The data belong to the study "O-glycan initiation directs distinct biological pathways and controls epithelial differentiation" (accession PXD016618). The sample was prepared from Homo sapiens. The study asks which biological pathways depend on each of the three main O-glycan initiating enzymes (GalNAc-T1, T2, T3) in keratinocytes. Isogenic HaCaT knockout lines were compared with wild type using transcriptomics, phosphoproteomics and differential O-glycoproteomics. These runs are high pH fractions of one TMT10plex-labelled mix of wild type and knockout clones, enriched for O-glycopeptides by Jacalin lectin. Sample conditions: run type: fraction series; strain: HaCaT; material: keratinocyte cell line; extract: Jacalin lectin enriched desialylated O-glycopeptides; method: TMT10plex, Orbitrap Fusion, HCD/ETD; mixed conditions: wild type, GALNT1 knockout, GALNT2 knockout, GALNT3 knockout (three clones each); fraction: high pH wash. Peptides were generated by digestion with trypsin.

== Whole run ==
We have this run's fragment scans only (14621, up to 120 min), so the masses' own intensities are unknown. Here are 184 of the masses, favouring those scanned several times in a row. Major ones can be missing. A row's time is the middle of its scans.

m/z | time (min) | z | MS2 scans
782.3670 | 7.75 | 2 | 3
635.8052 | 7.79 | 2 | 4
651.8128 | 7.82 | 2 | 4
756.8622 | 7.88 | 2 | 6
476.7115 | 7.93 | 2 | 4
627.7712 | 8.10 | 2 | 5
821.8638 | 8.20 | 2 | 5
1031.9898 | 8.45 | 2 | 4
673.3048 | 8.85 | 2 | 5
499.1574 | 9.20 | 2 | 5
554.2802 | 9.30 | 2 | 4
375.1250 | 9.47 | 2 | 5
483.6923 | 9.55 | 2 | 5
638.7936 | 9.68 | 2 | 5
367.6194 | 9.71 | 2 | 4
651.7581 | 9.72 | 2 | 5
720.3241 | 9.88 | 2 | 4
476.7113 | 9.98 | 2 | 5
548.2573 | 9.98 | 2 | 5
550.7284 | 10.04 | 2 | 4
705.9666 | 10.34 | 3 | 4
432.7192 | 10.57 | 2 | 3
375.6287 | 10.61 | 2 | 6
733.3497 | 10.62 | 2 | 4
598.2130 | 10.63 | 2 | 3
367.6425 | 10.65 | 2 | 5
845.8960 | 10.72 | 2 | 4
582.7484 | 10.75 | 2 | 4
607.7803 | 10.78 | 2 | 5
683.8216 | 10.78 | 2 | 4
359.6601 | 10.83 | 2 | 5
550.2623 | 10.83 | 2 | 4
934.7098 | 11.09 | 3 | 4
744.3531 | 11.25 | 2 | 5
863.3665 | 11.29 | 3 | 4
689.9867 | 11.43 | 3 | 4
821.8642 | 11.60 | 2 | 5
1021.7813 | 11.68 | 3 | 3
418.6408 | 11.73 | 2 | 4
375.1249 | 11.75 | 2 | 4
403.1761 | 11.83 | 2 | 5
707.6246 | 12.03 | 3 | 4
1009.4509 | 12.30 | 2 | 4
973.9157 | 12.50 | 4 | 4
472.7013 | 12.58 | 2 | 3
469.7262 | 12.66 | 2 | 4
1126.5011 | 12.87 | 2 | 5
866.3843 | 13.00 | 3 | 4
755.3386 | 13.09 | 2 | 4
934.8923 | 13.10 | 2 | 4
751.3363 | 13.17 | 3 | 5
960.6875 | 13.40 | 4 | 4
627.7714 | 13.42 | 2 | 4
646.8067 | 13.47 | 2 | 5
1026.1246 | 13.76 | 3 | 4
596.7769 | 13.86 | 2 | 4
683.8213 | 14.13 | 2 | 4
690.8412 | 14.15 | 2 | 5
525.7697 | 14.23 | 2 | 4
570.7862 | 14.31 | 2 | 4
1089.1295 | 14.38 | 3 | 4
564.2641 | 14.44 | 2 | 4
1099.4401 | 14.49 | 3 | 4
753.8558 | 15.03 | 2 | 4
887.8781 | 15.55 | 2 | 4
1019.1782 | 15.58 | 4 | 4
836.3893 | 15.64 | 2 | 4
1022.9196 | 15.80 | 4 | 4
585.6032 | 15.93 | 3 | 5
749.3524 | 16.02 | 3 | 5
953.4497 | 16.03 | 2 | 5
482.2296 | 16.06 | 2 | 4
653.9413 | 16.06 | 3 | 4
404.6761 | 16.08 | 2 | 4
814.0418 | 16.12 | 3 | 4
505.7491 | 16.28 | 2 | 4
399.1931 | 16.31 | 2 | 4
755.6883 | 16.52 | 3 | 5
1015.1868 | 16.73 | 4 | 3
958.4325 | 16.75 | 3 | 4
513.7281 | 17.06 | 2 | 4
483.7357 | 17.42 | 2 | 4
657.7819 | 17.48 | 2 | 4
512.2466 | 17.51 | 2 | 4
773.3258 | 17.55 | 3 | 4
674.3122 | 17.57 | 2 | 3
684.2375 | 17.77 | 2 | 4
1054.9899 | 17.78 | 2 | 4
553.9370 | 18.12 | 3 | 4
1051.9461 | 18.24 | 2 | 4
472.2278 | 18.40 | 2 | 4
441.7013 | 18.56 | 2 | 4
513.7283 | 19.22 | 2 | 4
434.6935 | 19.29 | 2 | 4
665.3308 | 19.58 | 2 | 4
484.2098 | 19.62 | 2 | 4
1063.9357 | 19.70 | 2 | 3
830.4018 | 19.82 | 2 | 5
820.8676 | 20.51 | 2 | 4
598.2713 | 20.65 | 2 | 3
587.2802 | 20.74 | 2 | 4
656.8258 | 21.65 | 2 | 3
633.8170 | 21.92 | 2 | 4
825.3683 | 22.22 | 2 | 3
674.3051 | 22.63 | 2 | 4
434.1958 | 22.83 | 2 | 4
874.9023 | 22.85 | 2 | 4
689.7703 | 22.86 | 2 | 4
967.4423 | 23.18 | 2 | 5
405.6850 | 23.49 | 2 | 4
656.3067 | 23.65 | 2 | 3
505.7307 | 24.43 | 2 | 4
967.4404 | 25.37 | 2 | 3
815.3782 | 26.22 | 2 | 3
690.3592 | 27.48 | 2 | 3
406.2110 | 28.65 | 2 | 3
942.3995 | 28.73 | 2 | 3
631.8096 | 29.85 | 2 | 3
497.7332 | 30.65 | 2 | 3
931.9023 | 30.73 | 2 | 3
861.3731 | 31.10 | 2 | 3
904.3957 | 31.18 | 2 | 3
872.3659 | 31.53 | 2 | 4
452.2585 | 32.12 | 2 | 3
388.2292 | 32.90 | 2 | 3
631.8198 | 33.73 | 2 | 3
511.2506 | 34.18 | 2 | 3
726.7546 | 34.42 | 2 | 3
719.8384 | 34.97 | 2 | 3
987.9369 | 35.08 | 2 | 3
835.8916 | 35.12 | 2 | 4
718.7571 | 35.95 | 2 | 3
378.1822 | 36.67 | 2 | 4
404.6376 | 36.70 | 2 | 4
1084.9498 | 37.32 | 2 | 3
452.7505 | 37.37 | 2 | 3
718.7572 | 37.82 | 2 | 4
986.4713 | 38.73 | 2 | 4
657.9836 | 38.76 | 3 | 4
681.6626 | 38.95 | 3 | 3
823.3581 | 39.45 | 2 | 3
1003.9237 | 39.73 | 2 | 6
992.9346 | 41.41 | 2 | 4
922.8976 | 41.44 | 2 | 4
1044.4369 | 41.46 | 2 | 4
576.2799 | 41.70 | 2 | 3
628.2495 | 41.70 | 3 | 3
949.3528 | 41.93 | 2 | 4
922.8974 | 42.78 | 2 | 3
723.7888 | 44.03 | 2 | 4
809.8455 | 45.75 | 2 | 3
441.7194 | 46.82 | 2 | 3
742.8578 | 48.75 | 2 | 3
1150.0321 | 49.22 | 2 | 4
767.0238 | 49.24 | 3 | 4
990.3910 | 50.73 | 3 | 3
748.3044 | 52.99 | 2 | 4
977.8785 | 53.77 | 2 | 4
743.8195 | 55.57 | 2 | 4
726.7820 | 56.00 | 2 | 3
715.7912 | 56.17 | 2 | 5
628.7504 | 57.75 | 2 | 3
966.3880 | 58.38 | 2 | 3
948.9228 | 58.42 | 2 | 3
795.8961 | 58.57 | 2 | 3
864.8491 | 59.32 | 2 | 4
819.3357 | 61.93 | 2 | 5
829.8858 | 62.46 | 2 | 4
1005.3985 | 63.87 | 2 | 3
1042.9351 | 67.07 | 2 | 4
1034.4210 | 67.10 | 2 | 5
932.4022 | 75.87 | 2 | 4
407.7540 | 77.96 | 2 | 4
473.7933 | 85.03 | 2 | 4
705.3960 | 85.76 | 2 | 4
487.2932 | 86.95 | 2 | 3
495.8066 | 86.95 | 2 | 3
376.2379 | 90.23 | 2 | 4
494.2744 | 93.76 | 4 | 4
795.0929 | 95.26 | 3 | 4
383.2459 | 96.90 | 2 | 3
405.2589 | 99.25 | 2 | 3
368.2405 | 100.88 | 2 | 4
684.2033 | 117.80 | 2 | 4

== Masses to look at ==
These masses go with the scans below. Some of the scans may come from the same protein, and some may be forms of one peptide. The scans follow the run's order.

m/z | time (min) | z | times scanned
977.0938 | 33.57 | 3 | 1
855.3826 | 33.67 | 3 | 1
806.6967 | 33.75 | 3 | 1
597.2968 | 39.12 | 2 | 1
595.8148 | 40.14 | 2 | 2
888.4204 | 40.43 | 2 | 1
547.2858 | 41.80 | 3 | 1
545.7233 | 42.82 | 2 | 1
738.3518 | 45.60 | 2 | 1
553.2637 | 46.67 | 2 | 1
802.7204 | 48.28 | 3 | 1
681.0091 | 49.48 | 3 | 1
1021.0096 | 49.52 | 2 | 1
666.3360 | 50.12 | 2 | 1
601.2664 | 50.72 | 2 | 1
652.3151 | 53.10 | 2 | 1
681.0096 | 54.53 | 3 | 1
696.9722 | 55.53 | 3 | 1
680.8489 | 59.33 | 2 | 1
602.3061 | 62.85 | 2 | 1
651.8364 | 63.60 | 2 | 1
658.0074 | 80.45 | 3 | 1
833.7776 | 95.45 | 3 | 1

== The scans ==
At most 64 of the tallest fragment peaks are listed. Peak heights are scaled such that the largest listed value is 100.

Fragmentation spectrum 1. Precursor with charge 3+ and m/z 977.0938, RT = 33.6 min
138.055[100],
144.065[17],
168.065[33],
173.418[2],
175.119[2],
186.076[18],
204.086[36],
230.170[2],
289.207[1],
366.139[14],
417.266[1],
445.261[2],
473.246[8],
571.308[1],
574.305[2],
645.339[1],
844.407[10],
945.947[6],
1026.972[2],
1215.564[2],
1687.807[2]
Top hit: (+229.16)-SGAEAQTPEDSPNR, glycosylated (about 1241 Da of glycan, composition uncertain) [probable]
From: Trans-Golgi network integral membrane protein 2 (TGOLN2, O43493)
Interpreted peaks: [(175.119, "y1"), (473.246, "y4"), (445.261, "b3"), (574.305, "b4"), (645.339, "b5"), (1215.564, "b10"), (289.207, "a1"), (417.266, "a3"), (138.055, "ox HexNAc fragment"), (144.065, "ox HexNAc fragment"), (168.065, "ox HexNAc-2H2O"), (186.076, "ox HexNAc-H2O"), (204.086, "ox HexNAc"), (366.139, "ox HexHexNAc"), (844.407, "Y0²⁺"), (945.947, "Y1²⁺"), (1687.807, "Y0"), (230.170, "cleaved tag")]

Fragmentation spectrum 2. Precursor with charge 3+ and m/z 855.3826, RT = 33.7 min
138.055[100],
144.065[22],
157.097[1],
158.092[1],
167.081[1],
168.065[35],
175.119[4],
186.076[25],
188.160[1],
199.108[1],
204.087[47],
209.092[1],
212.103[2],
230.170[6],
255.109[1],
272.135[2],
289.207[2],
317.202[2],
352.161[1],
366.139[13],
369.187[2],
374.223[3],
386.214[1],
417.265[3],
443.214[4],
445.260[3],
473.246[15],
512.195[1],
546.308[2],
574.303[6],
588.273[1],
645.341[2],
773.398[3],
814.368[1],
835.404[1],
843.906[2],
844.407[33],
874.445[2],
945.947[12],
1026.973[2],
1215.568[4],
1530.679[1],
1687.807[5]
Top hit: (+229.16)-SGAEAQTPEDSPN(+876.32)R [probable]
From: Trans-Golgi network integral membrane protein 2 (TGOLN2, O43493)
Interpreted peaks: [(175.119, "y1"), (386.214, "y3"), (473.246, "y4"), (588.273, "y5"), (814.368, "y7"), (317.202, "b1"), (374.223, "b2"), (445.260, "b3"), (574.303, "b4"), (645.341, "b5"), (773.398, "b6"), (874.445, "b7"), (1215.568, "b10"), (158.092, "y1-NH3"), (272.135, "y2-NH3"), (369.187, "y3-NH3"), (289.207, "a1"), (417.265, "a3"), (546.308, "a4"), (138.055, "ox HexNAc fragment"), (144.065, "ox HexNAc fragment"), (168.065, "ox HexNAc-2H2O"), (186.076, "ox HexNAc-H2O"), (204.087, "ox HexNAc"), (366.139, "ox HexHexNAc"), (512.195, "ox HexHexNAcFuc"), (844.407, "Y0²⁺"), (945.947, "Y1²⁺"), (1687.807, "Y0"), (199.108, "int. TP"), (212.103, "int. PN"), (230.170, "cleaved tag")]

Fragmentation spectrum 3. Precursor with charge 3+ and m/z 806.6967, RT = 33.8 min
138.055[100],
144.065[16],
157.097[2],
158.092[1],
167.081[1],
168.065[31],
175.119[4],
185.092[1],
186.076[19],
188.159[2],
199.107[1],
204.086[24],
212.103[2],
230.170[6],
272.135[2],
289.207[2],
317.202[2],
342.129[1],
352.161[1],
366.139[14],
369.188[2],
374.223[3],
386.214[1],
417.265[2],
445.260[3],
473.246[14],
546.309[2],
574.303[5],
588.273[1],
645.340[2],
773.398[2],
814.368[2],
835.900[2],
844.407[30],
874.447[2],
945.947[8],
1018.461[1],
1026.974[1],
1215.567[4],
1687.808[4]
Top hit: (+229.16)-SGAEAQTPEDSPN(+730.26)R [probable]
From: Trans-Golgi network integral membrane protein 2 (TGOLN2, O43493)
Interpreted peaks: [(175.119, "y1"), (386.214, "y3"), (473.246, "y4"), (588.273, "y5"), (814.368, "y7"), (317.202, "b1"), (374.223, "b2"), (445.260, "b3"), (574.303, "b4"), (645.340, "b5"), (773.398, "b6"), (874.447, "b7"), (1215.567, "b10"), (158.092, "y1-NH3"), (272.135, "y2-NH3"), (369.188, "y3-NH3"), (289.207, "a1"), (417.265, "a3"), (546.309, "a4"), (138.055, "ox HexNAc fragment"), (144.065, "ox HexNAc fragment"), (168.065, "ox HexNAc-2H2O"), (186.076, "ox HexNAc-H2O"), (204.086, "ox HexNAc"), (366.139, "ox HexHexNAc"), (844.407, "Y0²⁺"), (945.947, "Y1²⁺"), (1687.808, "Y0"), (157.097, "int. SP-CO"), (167.081, "int. SP-H2O"), (185.092, "int. SP"), (199.107, "int. TP"), (212.103, "int. PN"), (342.129, "int. PED"), (230.170, "cleaved tag")]

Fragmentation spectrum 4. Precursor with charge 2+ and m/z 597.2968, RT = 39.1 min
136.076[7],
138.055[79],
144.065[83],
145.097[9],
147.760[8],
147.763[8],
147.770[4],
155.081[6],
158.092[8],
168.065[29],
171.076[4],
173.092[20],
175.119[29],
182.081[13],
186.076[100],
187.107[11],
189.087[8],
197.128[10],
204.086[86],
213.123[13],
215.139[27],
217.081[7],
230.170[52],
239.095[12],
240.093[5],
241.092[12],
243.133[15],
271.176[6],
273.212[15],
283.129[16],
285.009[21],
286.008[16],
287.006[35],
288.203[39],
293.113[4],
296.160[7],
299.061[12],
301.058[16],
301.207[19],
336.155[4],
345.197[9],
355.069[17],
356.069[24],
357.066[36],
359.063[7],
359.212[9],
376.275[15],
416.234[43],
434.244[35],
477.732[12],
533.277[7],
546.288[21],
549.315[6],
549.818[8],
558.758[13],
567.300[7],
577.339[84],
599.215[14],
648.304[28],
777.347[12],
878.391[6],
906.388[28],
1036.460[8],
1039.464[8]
Top hit: (+229.16)-SSEDEELR [probable]
From: Serine/threonine-protein phosphatase 1 regulatory subunit 10 (PPP1R10, Q96QC0)
Interpreted peaks: [(175.119, "y1"), (288.203, "y2"), (546.288, "y4"), (533.277, "b3"), (648.304, "b4"), (777.347, "b5"), (906.388, "b6"), (158.092, "y1-NH3"), (271.176, "y2-NH3"), (878.391, "a6"), (230.170, "cleaved tag")]

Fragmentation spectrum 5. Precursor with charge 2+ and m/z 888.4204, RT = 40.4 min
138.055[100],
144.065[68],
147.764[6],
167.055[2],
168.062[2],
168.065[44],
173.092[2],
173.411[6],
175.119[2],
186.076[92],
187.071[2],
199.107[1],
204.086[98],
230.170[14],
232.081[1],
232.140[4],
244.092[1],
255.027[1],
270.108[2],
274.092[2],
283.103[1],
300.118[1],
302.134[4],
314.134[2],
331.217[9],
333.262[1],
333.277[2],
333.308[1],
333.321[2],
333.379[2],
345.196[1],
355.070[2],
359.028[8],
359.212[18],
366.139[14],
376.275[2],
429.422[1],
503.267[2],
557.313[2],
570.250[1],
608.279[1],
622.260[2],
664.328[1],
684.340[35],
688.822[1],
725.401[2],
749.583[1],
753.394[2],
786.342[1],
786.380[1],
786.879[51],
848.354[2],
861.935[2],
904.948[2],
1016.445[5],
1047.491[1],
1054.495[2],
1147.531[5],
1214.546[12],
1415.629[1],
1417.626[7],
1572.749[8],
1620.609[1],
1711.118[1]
Top hit: unknown

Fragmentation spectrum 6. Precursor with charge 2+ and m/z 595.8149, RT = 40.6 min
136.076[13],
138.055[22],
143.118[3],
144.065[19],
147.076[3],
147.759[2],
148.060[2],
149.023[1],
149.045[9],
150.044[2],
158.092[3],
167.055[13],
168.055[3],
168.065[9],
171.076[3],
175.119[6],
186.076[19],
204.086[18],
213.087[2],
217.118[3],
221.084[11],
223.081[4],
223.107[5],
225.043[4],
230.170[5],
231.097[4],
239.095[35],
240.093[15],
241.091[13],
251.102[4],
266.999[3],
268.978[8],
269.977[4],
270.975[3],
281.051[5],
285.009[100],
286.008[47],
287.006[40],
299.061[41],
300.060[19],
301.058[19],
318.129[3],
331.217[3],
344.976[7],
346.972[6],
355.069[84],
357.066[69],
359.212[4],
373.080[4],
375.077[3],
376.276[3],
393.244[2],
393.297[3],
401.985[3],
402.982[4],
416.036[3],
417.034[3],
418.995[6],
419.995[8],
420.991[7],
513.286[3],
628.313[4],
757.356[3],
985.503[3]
Top hit: (+229.16)-ELTEEQGR [probable]
From: Enoyl-CoA hydratase domain-containing protein 3, mitochondrial (ECHDC3, Q96DC8)
Interpreted peaks: [(175.119, "y1"), (359.212, "b1"), (158.092, "y1-NH3"), (331.217, "a1"), (230.170, "cleaved tag")]

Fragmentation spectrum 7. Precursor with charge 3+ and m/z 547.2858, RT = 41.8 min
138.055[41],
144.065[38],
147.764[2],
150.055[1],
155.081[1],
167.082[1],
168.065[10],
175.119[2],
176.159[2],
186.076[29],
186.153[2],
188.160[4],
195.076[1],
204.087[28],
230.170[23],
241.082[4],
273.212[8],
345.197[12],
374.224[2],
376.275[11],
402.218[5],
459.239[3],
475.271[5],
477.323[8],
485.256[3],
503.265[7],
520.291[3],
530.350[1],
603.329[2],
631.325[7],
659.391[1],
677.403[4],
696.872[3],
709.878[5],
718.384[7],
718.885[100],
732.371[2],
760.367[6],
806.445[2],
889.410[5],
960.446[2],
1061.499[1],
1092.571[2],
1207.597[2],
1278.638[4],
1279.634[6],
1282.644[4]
Top hit: (+229.16)-DGTQEEATK(+229.16) + O-linked sugar of composition HexNAc1 (+203.079 Da) (site open) [probable]
From: Endoplasmic reticulum mannosyl-oligosaccharide 1,2-alpha-mannosidase (MAN1B1, Q9UKM7)
Interpreted peaks: [(376.275, "y1"), (477.323, "y2"), (677.403, "y4"), (806.445, "y5"), (1092.571, "y8"), (345.197, "b1"), (402.218, "b2"), (503.265, "b3"), (631.325, "b4"), (760.367, "b5"), (889.410, "b6"), (960.446, "b7"), (1061.499, "b8"), (530.350, "y3-H2O"), (659.391, "y4-H2O"), (459.239, "y6-NH3²⁺"), (485.256, "b3-H2O"), (374.224, "a2"), (475.271, "a3"), (603.329, "a4"), (732.371, "a5"), (138.055, "ox HexNAc fragment"), (144.065, "ox HexNAc fragment"), (168.065, "ox HexNAc-2H2O"), (186.076, "ox HexNAc-H2O"), (204.087, "ox HexNAc"), (718.885, "Y0²⁺"), (230.170, "cleaved tag")]

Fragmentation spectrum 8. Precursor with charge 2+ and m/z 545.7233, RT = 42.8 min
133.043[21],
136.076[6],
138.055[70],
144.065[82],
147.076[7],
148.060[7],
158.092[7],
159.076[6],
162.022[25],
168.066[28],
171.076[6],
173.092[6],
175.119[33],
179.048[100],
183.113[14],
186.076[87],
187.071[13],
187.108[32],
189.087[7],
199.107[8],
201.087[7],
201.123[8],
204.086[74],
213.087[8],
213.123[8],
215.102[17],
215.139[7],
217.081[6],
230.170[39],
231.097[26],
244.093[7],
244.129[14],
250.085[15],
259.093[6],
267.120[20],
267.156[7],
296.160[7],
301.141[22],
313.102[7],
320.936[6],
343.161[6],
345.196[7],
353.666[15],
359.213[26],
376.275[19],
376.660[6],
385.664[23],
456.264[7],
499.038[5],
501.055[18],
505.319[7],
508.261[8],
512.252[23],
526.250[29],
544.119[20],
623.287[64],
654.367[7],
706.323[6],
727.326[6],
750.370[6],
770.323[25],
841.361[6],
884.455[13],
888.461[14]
Top hit: (+229.16)-YDDM(+15.99)AAC(+57.02) [confident]
From: 14-3-3 protein zeta/delta (YWHAZ, P63104)
Interpreted peaks: [(179.048, "y1"), (250.085, "y2"), (508.261, "b2"), (623.287, "b3"), (770.323, "b4"), (841.361, "b5"), (706.323, "b4-CH4SO"), (133.043, "immonium C(cam)"), (136.076, "immonium Y"), (230.170, "cleaved tag")]

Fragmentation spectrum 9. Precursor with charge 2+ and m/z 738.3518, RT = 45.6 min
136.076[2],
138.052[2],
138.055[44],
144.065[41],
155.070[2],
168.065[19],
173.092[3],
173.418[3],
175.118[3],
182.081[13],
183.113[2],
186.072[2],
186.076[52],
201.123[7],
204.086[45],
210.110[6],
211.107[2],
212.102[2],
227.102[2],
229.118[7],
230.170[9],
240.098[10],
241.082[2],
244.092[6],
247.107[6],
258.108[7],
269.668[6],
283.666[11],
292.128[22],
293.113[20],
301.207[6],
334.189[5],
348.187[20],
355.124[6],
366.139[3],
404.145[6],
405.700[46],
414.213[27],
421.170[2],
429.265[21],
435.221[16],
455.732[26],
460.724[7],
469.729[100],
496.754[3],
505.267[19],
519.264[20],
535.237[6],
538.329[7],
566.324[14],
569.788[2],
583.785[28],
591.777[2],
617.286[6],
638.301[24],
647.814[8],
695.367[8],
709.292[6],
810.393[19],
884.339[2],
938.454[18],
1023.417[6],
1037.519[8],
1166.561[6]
Top hit: (+229.16)-AQHEDQVEQY [confident]
From: Prelamin-A/C (LMNA, P02545)
Interpreted peaks: [(182.081, "y1"), (301.207, "b1"), (429.265, "b2"), (566.324, "b3"), (695.367, "b4"), (810.393, "b5"), (405.700, "b5²⁺"), (938.454, "b6"), (469.729, "b6²⁺"), (1037.519, "b7"), (519.264, "b7²⁺"), (1166.561, "b8"), (583.785, "b8²⁺"), (647.814, "b9²⁺"), (292.128, "y2-H2O"), (293.113, "y2-NH3"), (421.170, "y3-H2O"), (460.724, "b6-H2O²⁺"), (538.329, "a3"), (201.123, "int. VE-CO"), (211.107, "int. VE-H2O"), (229.118, "int. VE"), (240.098, "int. EQ-H2O"), (244.092, "int. DQ"), (258.108, "int. EQ"), (136.076, "immonium Y"), (230.170, "cleaved tag")]

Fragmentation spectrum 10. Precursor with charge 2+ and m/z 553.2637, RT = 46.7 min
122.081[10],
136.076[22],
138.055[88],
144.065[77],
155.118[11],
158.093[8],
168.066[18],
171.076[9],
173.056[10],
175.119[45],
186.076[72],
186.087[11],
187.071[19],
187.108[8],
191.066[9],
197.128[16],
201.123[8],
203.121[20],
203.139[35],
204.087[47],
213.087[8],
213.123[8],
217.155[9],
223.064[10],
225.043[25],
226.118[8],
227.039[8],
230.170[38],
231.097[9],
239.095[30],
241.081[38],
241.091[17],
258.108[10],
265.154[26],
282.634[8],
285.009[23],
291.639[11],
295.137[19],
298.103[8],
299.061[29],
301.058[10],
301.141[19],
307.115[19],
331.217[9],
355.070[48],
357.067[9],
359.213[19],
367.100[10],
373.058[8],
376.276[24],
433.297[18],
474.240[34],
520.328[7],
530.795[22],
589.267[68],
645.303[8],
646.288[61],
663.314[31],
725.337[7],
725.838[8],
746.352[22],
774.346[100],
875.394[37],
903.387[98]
Top hit: (+229.16)-EDDGQEIA [probable]
From: CD276 antigen (CD276, Q5ZPR3)
Interpreted peaks: [(203.139, "y2"), (359.213, "b1"), (474.240, "b2"), (589.267, "b3"), (646.288, "b4"), (774.346, "b5"), (903.387, "b6"), (331.217, "a1"), (746.352, "a5"), (875.394, "a6"), (230.170, "cleaved tag")]

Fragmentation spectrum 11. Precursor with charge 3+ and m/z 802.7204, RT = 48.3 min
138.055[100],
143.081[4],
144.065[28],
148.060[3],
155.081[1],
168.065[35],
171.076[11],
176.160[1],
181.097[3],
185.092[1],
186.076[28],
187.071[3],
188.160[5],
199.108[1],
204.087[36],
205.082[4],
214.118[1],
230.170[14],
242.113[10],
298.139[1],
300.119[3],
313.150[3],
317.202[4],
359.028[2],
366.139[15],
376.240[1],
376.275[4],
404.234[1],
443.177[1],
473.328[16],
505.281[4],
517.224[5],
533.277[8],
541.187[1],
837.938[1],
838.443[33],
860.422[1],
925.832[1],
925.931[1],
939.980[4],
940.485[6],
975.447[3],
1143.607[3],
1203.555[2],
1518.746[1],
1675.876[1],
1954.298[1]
Top hit: (+229.16)-SSEPTEDVEPK(+229.16) with O-linked sugar of composition HexNAc2Hex2 (+730.264 Da); the site is not settled [probable]
From: Trans-Golgi network integral membrane protein 2 (TGOLN2, O43493)
Interpreted peaks: [(376.275, "y1"), (473.328, "y2"), (1143.607, "y8"), (317.202, "b1"), (404.234, "b2"), (533.277, "b3"), (860.422, "b6"), (975.447, "b7"), (1203.555, "b9"), (376.240, "a2"), (505.281, "a3"), (138.055, "ox HexNAc fragment"), (144.065, "ox HexNAc fragment"), (168.065, "ox HexNAc-2H2O"), (186.076, "ox HexNAc-H2O"), (204.087, "ox HexNAc"), (366.139, "ox HexHexNAc"), (838.443, "Y0²⁺"), (939.980, "Y1²⁺"), (1675.876, "Y0"), (181.097, "int. PT-H2O"), (199.108, "int. PT"), (443.177, "int. PTED"), (230.170, "cleaved tag"), (940.485, "Y1²⁺ iso1")]

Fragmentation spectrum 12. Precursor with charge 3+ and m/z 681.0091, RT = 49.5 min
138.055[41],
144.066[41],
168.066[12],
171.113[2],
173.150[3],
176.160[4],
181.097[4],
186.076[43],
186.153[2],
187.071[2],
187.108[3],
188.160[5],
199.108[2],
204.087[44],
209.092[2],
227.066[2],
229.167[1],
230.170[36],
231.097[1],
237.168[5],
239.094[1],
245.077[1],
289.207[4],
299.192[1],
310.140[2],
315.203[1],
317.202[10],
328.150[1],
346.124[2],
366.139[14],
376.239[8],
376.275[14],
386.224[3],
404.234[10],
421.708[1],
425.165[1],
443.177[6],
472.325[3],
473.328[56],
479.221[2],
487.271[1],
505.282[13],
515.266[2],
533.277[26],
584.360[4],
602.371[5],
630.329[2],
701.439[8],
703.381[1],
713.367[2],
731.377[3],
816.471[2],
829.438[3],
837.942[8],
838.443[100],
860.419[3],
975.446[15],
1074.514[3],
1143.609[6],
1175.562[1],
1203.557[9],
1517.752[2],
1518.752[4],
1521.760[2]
Top hit: (+229.16)-SSEPTEDVEPK(+229.16), carrying O-linked sugar of composition HexNAc1Hex1 (+365.132 Da) at an undetermined site [probable]
From: Trans-Golgi network integral membrane protein 2 (TGOLN2, O43493)
Interpreted peaks: [(376.275, "y1"), (473.328, "y2"), (237.168, "y2²⁺"), (602.371, "y3"), (701.439, "y4"), (816.471, "y5"), (1143.609, "y8"), (317.202, "b1"), (404.234, "b2"), (533.277, "b3"), (630.329, "b4"), (731.377, "b5"), (860.419, "b6"), (975.446, "b7"), (1074.514, "b8"), (1203.557, "b9"), (584.360, "y3-H2O"), (386.224, "b2-H2O"), (515.266, "b3-H2O"), (713.367, "b5-H2O"), (289.207, "a1"), (376.239, "a2"), (505.282, "a3"), (703.381, "a5"), (1175.562, "a9"), (138.055, "ox HexNAc fragment"), (144.066, "ox HexNAc fragment"), (168.066, "ox HexNAc-2H2O"), (186.076, "ox HexNAc-H2O"), (204.087, "ox HexNAc"), (366.139, "ox HexHexNAc"), (838.443, "Y0²⁺"), (171.113, "int. PT-CO"), (181.097, "int. PT-H2O"), (199.108, "int. PT"), (227.066, "int. ED-H2O"), (231.097, "int. TE"), (245.077, "int. ED"), (310.140, "int. EPT-H2O"), (328.150, "int. EPT"), (346.124, "int. TED"), (443.177, "int. PTED"), (230.170, "cleaved tag")]

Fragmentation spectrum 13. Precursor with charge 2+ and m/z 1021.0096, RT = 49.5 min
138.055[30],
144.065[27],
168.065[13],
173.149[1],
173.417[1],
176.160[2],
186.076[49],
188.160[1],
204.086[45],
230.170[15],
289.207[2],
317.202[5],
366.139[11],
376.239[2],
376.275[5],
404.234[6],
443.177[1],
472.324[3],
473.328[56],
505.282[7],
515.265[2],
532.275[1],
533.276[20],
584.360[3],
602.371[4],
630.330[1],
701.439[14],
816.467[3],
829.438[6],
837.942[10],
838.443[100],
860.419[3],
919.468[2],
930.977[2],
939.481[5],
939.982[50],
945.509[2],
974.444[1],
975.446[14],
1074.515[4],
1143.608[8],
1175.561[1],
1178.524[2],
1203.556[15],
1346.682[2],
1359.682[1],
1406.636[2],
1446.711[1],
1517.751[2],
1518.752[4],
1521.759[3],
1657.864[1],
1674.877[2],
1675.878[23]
Top hit: (+229.16)-SSEPTEDVEPK(+229.16) plus O-linked sugar of composition HexNAc1Hex1 (+365.132 Da), site not determined [probable]
From: Trans-Golgi network integral membrane protein 2 (TGOLN2, O43493)
Interpreted peaks: [(376.275, "y1"), (473.328, "y2"), (602.371, "y3"), (701.439, "y4"), (816.467, "y5"), (945.509, "y6"), (1143.608, "y8"), (1359.682, "y10"), (317.202, "b1"), (404.234, "b2"), (533.276, "b3"), (630.330, "b4"), (860.419, "b6"), (975.446, "b7"), (1074.515, "b8"), (1203.556, "b9"), (584.360, "y3-H2O"), (515.265, "b3-H2O"), (289.207, "a1"), (376.239, "a2"), (505.282, "a3"), (1175.561, "a9"), (138.055, "ox HexNAc fragment"), (144.065, "ox HexNAc fragment"), (168.065, "ox HexNAc-2H2O"), (186.076, "ox HexNAc-H2O"), (204.086, "ox HexNAc"), (366.139, "ox HexHexNAc"), (838.443, "Y0²⁺"), (939.982, "Y1²⁺"), (1675.878, "Y0"), (443.177, "int. PTED"), (230.170, "cleaved tag")]

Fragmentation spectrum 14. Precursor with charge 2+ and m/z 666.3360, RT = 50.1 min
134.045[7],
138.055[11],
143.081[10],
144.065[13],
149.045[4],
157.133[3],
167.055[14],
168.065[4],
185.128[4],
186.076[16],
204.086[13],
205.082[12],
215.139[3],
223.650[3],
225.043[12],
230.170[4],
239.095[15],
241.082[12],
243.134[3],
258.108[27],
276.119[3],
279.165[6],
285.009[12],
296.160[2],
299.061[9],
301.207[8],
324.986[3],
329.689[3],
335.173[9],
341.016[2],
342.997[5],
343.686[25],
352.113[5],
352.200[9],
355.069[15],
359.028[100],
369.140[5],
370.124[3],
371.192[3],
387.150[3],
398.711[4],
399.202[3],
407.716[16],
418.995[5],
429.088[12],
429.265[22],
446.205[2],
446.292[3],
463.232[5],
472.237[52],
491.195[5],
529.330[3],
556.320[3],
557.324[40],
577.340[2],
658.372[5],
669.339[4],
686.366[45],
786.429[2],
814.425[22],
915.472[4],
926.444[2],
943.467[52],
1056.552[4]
Top hit: (+229.16)-AQQEQELAAD [confident]
From: Glucosidase 2 subunit beta (PRKCSH, P14314)
Interpreted peaks: [(134.045, "y1"), (205.082, "y2"), (276.119, "y3"), (301.207, "b1"), (429.265, "b2"), (557.324, "b3"), (686.366, "b4"), (814.425, "b5"), (943.467, "b6"), (1056.552, "b7"), (258.108, "y3-H2O"), (371.192, "y4-H2O"), (669.339, "b4-NH3"), (926.444, "b6-NH3"), (529.330, "a3"), (658.372, "a4"), (786.429, "a5"), (915.472, "a6"), (369.140, "int. EQE-H2O"), (387.150, "int. EQE"), (230.170, "cleaved tag")]

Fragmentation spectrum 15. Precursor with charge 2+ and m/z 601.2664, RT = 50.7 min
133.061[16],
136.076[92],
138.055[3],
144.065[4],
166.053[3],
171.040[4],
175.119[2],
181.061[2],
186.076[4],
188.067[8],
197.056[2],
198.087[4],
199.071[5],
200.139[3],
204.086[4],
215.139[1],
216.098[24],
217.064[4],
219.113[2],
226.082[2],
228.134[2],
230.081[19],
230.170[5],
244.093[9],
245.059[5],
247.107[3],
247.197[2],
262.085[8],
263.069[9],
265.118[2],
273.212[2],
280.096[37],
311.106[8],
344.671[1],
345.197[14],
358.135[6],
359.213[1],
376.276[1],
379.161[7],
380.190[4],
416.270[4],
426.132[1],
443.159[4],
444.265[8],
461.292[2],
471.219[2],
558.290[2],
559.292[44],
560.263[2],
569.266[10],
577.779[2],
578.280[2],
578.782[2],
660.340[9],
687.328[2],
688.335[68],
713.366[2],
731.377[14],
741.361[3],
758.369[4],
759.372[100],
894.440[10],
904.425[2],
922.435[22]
Top hit: (+229.16)-DVDEAYM(+15.99)N [confident]
From: Keratin, type II cytoskeletal 8 (KRT8, P05787) (or a close relative)
Interpreted peaks: [(133.061, "y1"), (280.096, "y2"), (443.159, "y3"), (345.197, "b1"), (444.265, "b2"), (559.292, "b3"), (688.335, "b4"), (759.372, "b5"), (922.435, "b6"), (216.098, "y2-CH4SO"), (262.085, "y2-H2O"), (263.069, "y2-NH3"), (379.161, "y3-CH4SO"), (426.132, "y3-NH3"), (741.361, "b5-H2O"), (904.425, "b6-H2O"), (416.270, "a2"), (660.340, "a4"), (731.377, "a5"), (894.440, "a6"), (569.266, "precursor-CH4SO²⁺"), (311.106, "int. YM(+15.99)"), (136.076, "immonium Y"), (230.170, "cleaved tag")]

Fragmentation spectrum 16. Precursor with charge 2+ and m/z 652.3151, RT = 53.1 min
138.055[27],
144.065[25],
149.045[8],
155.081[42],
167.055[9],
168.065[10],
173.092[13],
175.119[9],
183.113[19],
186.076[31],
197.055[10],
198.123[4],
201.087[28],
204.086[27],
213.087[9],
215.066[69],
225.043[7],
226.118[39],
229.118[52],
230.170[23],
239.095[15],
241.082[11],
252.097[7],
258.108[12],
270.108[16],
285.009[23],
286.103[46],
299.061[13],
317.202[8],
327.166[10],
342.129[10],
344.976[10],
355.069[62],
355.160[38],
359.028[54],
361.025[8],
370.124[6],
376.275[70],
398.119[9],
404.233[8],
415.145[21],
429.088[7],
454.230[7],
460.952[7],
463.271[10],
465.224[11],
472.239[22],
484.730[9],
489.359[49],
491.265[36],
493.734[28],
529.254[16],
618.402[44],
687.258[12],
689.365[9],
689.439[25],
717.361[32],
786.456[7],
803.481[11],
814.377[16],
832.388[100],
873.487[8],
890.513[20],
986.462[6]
Top hit: (+229.16)-SSSPEDPGAEV [confident]
From: U5 small nuclear ribonucleoprotein TSSC4 (TSSC4, Q9Y5U2)
Interpreted peaks: [(472.239, "y5"), (317.202, "b1"), (404.233, "b2"), (491.265, "b3"), (717.361, "b5"), (832.388, "b6"), (986.462, "b8"), (229.118, "y2-H2O"), (454.230, "y5-H2O"), (814.377, "b6-H2O"), (463.271, "a3"), (689.365, "a5"), (226.118, "int. PGA"), (258.108, "int. GAE"), (270.108, "int. DPG"), (342.129, "int. PED"), (355.160, "int. PGAE"), (230.170, "cleaved tag")]

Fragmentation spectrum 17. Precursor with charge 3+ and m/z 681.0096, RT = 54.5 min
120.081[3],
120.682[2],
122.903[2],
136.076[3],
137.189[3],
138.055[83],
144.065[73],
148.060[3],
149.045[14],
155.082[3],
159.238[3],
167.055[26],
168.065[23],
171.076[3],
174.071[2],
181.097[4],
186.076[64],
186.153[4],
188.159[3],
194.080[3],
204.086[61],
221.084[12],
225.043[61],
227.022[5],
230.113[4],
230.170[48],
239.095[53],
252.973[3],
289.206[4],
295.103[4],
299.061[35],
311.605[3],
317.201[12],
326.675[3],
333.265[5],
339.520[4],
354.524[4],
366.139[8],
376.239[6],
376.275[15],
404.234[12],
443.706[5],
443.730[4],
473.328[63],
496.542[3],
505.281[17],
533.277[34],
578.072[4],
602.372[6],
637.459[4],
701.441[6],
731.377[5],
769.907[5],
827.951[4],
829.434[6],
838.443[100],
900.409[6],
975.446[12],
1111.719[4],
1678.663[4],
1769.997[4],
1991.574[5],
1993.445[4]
Top hit: (+229.16)-SSEPTEDVEPK(+229.16) and O-linked sugar of composition HexNAc1Hex1 (+365.132 Da), position not fixed by the fragments [probable]
From: Trans-Golgi network integral membrane protein 2 (TGOLN2, O43493)
Interpreted peaks: [(376.275, "y1"), (473.328, "y2"), (602.372, "y3"), (701.441, "y4"), (317.201, "b1"), (404.234, "b2"), (533.277, "b3"), (731.377, "b5"), (975.446, "b7"), (289.206, "a1"), (376.239, "a2"), (505.281, "a3"), (138.055, "ox HexNAc fragment"), (144.065, "ox HexNAc fragment"), (168.065, "ox HexNAc-2H2O"), (186.076, "ox HexNAc-H2O"), (204.086, "ox HexNAc"), (366.139, "ox HexHexNAc"), (838.443, "Y0²⁺"), (230.170, "cleaved tag")]

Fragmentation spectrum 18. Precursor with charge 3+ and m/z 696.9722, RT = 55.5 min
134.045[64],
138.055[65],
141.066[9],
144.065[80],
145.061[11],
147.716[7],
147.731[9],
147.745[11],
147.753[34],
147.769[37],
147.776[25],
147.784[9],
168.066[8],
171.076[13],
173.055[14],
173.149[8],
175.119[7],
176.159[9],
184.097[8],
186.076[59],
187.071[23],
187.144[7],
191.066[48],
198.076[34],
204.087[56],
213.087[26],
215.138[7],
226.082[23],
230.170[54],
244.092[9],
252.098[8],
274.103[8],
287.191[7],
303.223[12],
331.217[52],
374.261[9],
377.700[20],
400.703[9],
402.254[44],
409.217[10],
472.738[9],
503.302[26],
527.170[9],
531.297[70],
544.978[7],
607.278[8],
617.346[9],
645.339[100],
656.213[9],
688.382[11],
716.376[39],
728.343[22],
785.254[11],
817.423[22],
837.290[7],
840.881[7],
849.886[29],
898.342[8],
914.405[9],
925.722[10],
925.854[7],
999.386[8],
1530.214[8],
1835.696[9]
Top hit: no confident match

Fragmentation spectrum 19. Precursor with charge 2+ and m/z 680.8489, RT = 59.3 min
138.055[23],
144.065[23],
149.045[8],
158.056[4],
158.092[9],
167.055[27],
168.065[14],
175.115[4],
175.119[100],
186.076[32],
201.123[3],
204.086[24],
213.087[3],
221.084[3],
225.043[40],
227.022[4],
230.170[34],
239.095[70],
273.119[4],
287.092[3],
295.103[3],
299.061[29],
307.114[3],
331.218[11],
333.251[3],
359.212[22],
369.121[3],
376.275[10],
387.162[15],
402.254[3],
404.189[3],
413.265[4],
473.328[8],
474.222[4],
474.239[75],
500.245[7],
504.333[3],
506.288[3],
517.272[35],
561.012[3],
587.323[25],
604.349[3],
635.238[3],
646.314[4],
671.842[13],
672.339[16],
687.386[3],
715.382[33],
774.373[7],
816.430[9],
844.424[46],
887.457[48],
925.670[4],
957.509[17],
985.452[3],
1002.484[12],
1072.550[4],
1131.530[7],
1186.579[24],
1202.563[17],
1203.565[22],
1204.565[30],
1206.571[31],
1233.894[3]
Top hit: (+229.16)-EDLQELNDR [confident]
From: Prelamin-A/C (LMNA, P02545)
Interpreted peaks: [(175.119, "y1"), (404.189, "y3"), (517.272, "y4"), (646.314, "y5"), (774.373, "y6"), (887.457, "y7"), (1002.484, "y8"), (359.212, "b1"), (474.239, "b2"), (587.323, "b3"), (715.382, "b4"), (844.424, "b5"), (957.509, "b6"), (1186.579, "b8"), (158.092, "y1-NH3"), (273.119, "y2-NH3"), (387.162, "y3-NH3"), (500.245, "y4-NH3"), (985.452, "y8-NH3"), (331.218, "a1"), (687.386, "a4"), (816.430, "a5"), (671.842, "precursor-H2O²⁺"), (672.339, "precursor-NH3²⁺"), (230.170, "cleaved tag")]

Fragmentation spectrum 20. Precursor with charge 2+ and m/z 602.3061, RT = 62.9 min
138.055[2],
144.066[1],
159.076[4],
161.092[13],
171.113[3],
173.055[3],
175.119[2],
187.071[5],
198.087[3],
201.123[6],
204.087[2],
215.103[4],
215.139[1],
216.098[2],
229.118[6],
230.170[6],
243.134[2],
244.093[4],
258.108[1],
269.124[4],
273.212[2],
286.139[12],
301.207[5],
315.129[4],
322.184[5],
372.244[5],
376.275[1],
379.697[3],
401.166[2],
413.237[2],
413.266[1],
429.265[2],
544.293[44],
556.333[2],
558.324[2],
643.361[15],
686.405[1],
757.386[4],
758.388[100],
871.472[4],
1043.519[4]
Top hit: (+229.16)-AAGDVDIGDAA [confident]
From: Tumor-associated calcium signal transducer 2 (TACSTD2, P09758)
Interpreted peaks: [(161.092, "y2"), (301.207, "b1"), (372.244, "b2"), (429.265, "b3"), (544.293, "b4"), (643.361, "b5"), (758.388, "b6"), (871.472, "b7"), (1043.519, "b9"), (258.108, "y3-H2O"), (315.129, "y4-H2O"), (273.212, "a1"), (159.076, "int. DA-CO"), (171.113, "int. IG"), (173.055, "int. GD"), (187.071, "int. DA"), (201.123, "int. DI-CO"), (215.103, "int. DV"), (229.118, "int. DI"), (244.093, "int. AGD"), (286.139, "int. DIG"), (401.166, "int. DIGD"), (230.170, "cleaved tag")]

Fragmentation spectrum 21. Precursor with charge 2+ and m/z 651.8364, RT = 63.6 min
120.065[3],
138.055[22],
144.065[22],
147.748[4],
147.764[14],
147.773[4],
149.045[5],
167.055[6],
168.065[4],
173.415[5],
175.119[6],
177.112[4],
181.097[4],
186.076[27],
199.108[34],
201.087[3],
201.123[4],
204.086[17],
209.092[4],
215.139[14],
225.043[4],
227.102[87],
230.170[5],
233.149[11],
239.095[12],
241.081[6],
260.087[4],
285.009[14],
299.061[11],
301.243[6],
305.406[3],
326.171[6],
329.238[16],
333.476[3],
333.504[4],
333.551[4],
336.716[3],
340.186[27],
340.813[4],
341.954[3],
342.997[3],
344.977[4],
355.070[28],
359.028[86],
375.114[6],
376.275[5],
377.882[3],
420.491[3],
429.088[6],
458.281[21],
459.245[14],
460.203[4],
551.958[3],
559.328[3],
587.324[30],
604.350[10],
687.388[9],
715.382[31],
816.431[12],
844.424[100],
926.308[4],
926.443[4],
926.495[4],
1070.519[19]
Top hit: (+229.16)-VEEQEPELT [confident]
From: Complement component 1 Q subcomponent-binding protein, mitochondrial (C1QBP, Q07021)
Interpreted peaks: [(120.065, "y1"), (233.149, "y2"), (459.245, "y4"), (329.238, "b1"), (458.281, "b2"), (587.324, "b3"), (715.382, "b4"), (844.424, "b5"), (1070.519, "b7"), (215.139, "y2-H2O"), (301.243, "a1"), (559.328, "a3"), (687.388, "a4"), (816.431, "a5"), (340.186, "int. PEL"), (230.170, "cleaved tag")]

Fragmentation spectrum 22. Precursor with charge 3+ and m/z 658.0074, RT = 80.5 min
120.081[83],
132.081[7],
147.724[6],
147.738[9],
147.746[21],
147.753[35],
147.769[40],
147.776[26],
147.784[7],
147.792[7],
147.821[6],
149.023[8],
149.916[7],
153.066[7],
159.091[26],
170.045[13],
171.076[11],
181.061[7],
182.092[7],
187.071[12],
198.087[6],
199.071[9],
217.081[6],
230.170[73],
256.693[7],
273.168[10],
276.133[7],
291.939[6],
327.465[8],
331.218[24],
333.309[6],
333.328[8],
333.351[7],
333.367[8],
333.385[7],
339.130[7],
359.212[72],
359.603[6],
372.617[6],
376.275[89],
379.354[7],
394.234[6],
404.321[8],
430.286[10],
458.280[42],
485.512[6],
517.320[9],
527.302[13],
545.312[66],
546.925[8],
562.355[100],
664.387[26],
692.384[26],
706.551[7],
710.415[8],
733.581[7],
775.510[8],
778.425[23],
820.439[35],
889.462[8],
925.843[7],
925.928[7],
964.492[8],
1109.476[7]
Top hit: (+229.16)-EVSFQSTGESEWK(+229.16) [confident]
From: Complement component 1 Q subcomponent-binding protein, mitochondrial (C1QBP, Q07021)
Interpreted peaks: [(376.275, "y1"), (562.355, "y2"), (778.425, "y4"), (964.492, "y6"), (359.212, "b1"), (458.280, "b2"), (545.312, "b3"), (692.384, "b4"), (820.439, "b5"), (273.168, "y2-NH3²⁺"), (527.302, "b3-H2O"), (889.462, "b6-H2O"), (331.218, "a1"), (430.286, "a2"), (517.320, "a3"), (664.387, "a4"), (187.071, "int. GE"), (199.071, "int. ES-H2O"), (217.081, "int. ES"), (276.133, "int. FQ"), (120.081, "immonium F"), (159.091, "immonium W"), (230.170, "cleaved tag")]

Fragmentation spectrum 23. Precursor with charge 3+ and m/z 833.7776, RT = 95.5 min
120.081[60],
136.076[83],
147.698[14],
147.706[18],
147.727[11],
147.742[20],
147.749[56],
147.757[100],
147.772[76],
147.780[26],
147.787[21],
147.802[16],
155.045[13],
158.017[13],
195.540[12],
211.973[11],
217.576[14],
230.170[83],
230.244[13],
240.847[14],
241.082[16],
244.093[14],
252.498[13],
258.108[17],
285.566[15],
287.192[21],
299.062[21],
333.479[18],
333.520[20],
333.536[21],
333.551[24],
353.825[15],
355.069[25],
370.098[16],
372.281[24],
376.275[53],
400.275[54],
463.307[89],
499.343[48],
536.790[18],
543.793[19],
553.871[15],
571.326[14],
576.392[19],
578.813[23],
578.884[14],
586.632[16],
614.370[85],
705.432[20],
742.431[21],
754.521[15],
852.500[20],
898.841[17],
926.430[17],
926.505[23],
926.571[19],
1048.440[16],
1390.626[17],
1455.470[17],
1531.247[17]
Top hit: (+229.16)-GIVDQSQQAYQEAFEISK(+229.16) [confident]
From: 14-3-3 protein zeta/delta (YWHAZ, P63104)
Interpreted peaks: [(376.275, "y1"), (463.307, "y2"), (576.392, "y3"), (705.432, "y4"), (852.500, "y5"), (287.192, "b1"), (400.275, "b2"), (499.343, "b3"), (614.370, "b4"), (742.431, "b5"), (372.281, "a2"), (120.081, "immonium F"), (136.076, "immonium Y"), (230.170, "cleaved tag")]

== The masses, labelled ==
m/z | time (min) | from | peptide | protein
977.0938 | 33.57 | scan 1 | (+229.16)-SGAEAQTPEDSPNR with an N-glycan of about 1241 Da, composition not settled | TGOLN2
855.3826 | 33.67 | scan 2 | (+229.16)-SGAEAQTPEDSPN(+876.32)R | TGOLN2
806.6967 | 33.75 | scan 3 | (+229.16)-SGAEAQTPEDSPN(+730.26)R | TGOLN2
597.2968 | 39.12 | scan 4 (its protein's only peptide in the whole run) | (+229.16)-SSEDEELR | PPP1R10 (rests on one peptide)
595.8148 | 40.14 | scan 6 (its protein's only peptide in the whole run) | (+229.16)-ELTEEQGR | ECHDC3 (rests on one peptide)
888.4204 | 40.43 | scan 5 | unlabelled | -
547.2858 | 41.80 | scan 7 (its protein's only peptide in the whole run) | (+229.16)-DGTQEEATK(+229.16) with O-linked sugar of composition HexNAc1 (+203.079 Da); the site is not settled | MAN1B1 (rests on one peptide)
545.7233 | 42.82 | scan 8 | (+229.16)-YDDM(+15.99)AAC(+57.02) | YWHAZ
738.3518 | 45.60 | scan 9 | (+229.16)-AQHEDQVEQY | LMNA
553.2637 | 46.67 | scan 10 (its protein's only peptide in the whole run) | (+229.16)-EDDGQEIA | CD276 (rests on one peptide)
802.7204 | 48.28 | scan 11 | (+229.16)-SSEPTEDVEPK(+229.16) with O-linked sugar of composition HexNAc2Hex2 (+730.264 Da) (unlocalised) | TGOLN2
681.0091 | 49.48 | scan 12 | (+229.16)-SSEPTEDVEPK(+229.16), carrying O-linked sugar of composition HexNAc1Hex1 (+365.132 Da) at an undetermined site | TGOLN2
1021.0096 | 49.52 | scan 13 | (+229.16)-SSEPTEDVEPK(+229.16) + O-linked sugar of composition HexNAc1Hex1 (+365.132 Da) (site open) | TGOLN2
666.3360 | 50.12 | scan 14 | (+229.16)-AQQEQELAAD | PRKCSH
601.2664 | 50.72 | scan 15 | (+229.16)-DVDEAYM(+15.99)N | KRT8 (or a close relative)
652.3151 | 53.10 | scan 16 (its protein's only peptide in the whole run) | (+229.16)-SSSPEDPGAEV | TSSC4 (rests on one peptide)
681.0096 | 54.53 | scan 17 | (+229.16)-SSEPTEDVEPK(+229.16) with O-linked sugar of composition HexNAc1Hex1 (+365.132 Da); the site is not settled | TGOLN2
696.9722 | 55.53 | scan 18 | unlabelled | -
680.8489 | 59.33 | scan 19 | (+229.16)-EDLQELNDR | LMNA
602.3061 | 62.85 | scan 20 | (+229.16)-AAGDVDIGDAA | TACSTD2
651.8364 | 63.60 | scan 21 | (+229.16)-VEEQEPELT | C1QBP
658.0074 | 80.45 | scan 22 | (+229.16)-EVSFQSTGESEWK(+229.16) | C1QBP
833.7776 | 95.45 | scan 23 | (+229.16)-GIVDQSQQAYQEAFEISK(+229.16) | YWHAZ

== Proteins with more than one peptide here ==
- Scans 1, 2, 3, 11, 12, 13 and 17: 2 peptides of Trans-Golgi network integral membrane protein 2 (TGOLN2, O43493). These scans cover residues 140-153 and 314-324 of its 437 residues.
- Scans 8 and 23: 2 peptides of 14-3-3 protein zeta/delta (YWHAZ, P63104). These scans cover residues 19-25 and 140-157 of its 245 residues.
- Scans 9 and 19: 2 peptides of Prelamin-A/C (LMNA, P02545). These scans cover residues 33-41 and 250-259 of its 664 residues.
- Scans 21 and 22: 2 peptides of Complement component 1 Q subcomponent-binding protein, mitochondrial (C1QBP, Q07021). These scans cover residues 155-163 and 208-220 of its 282 residues.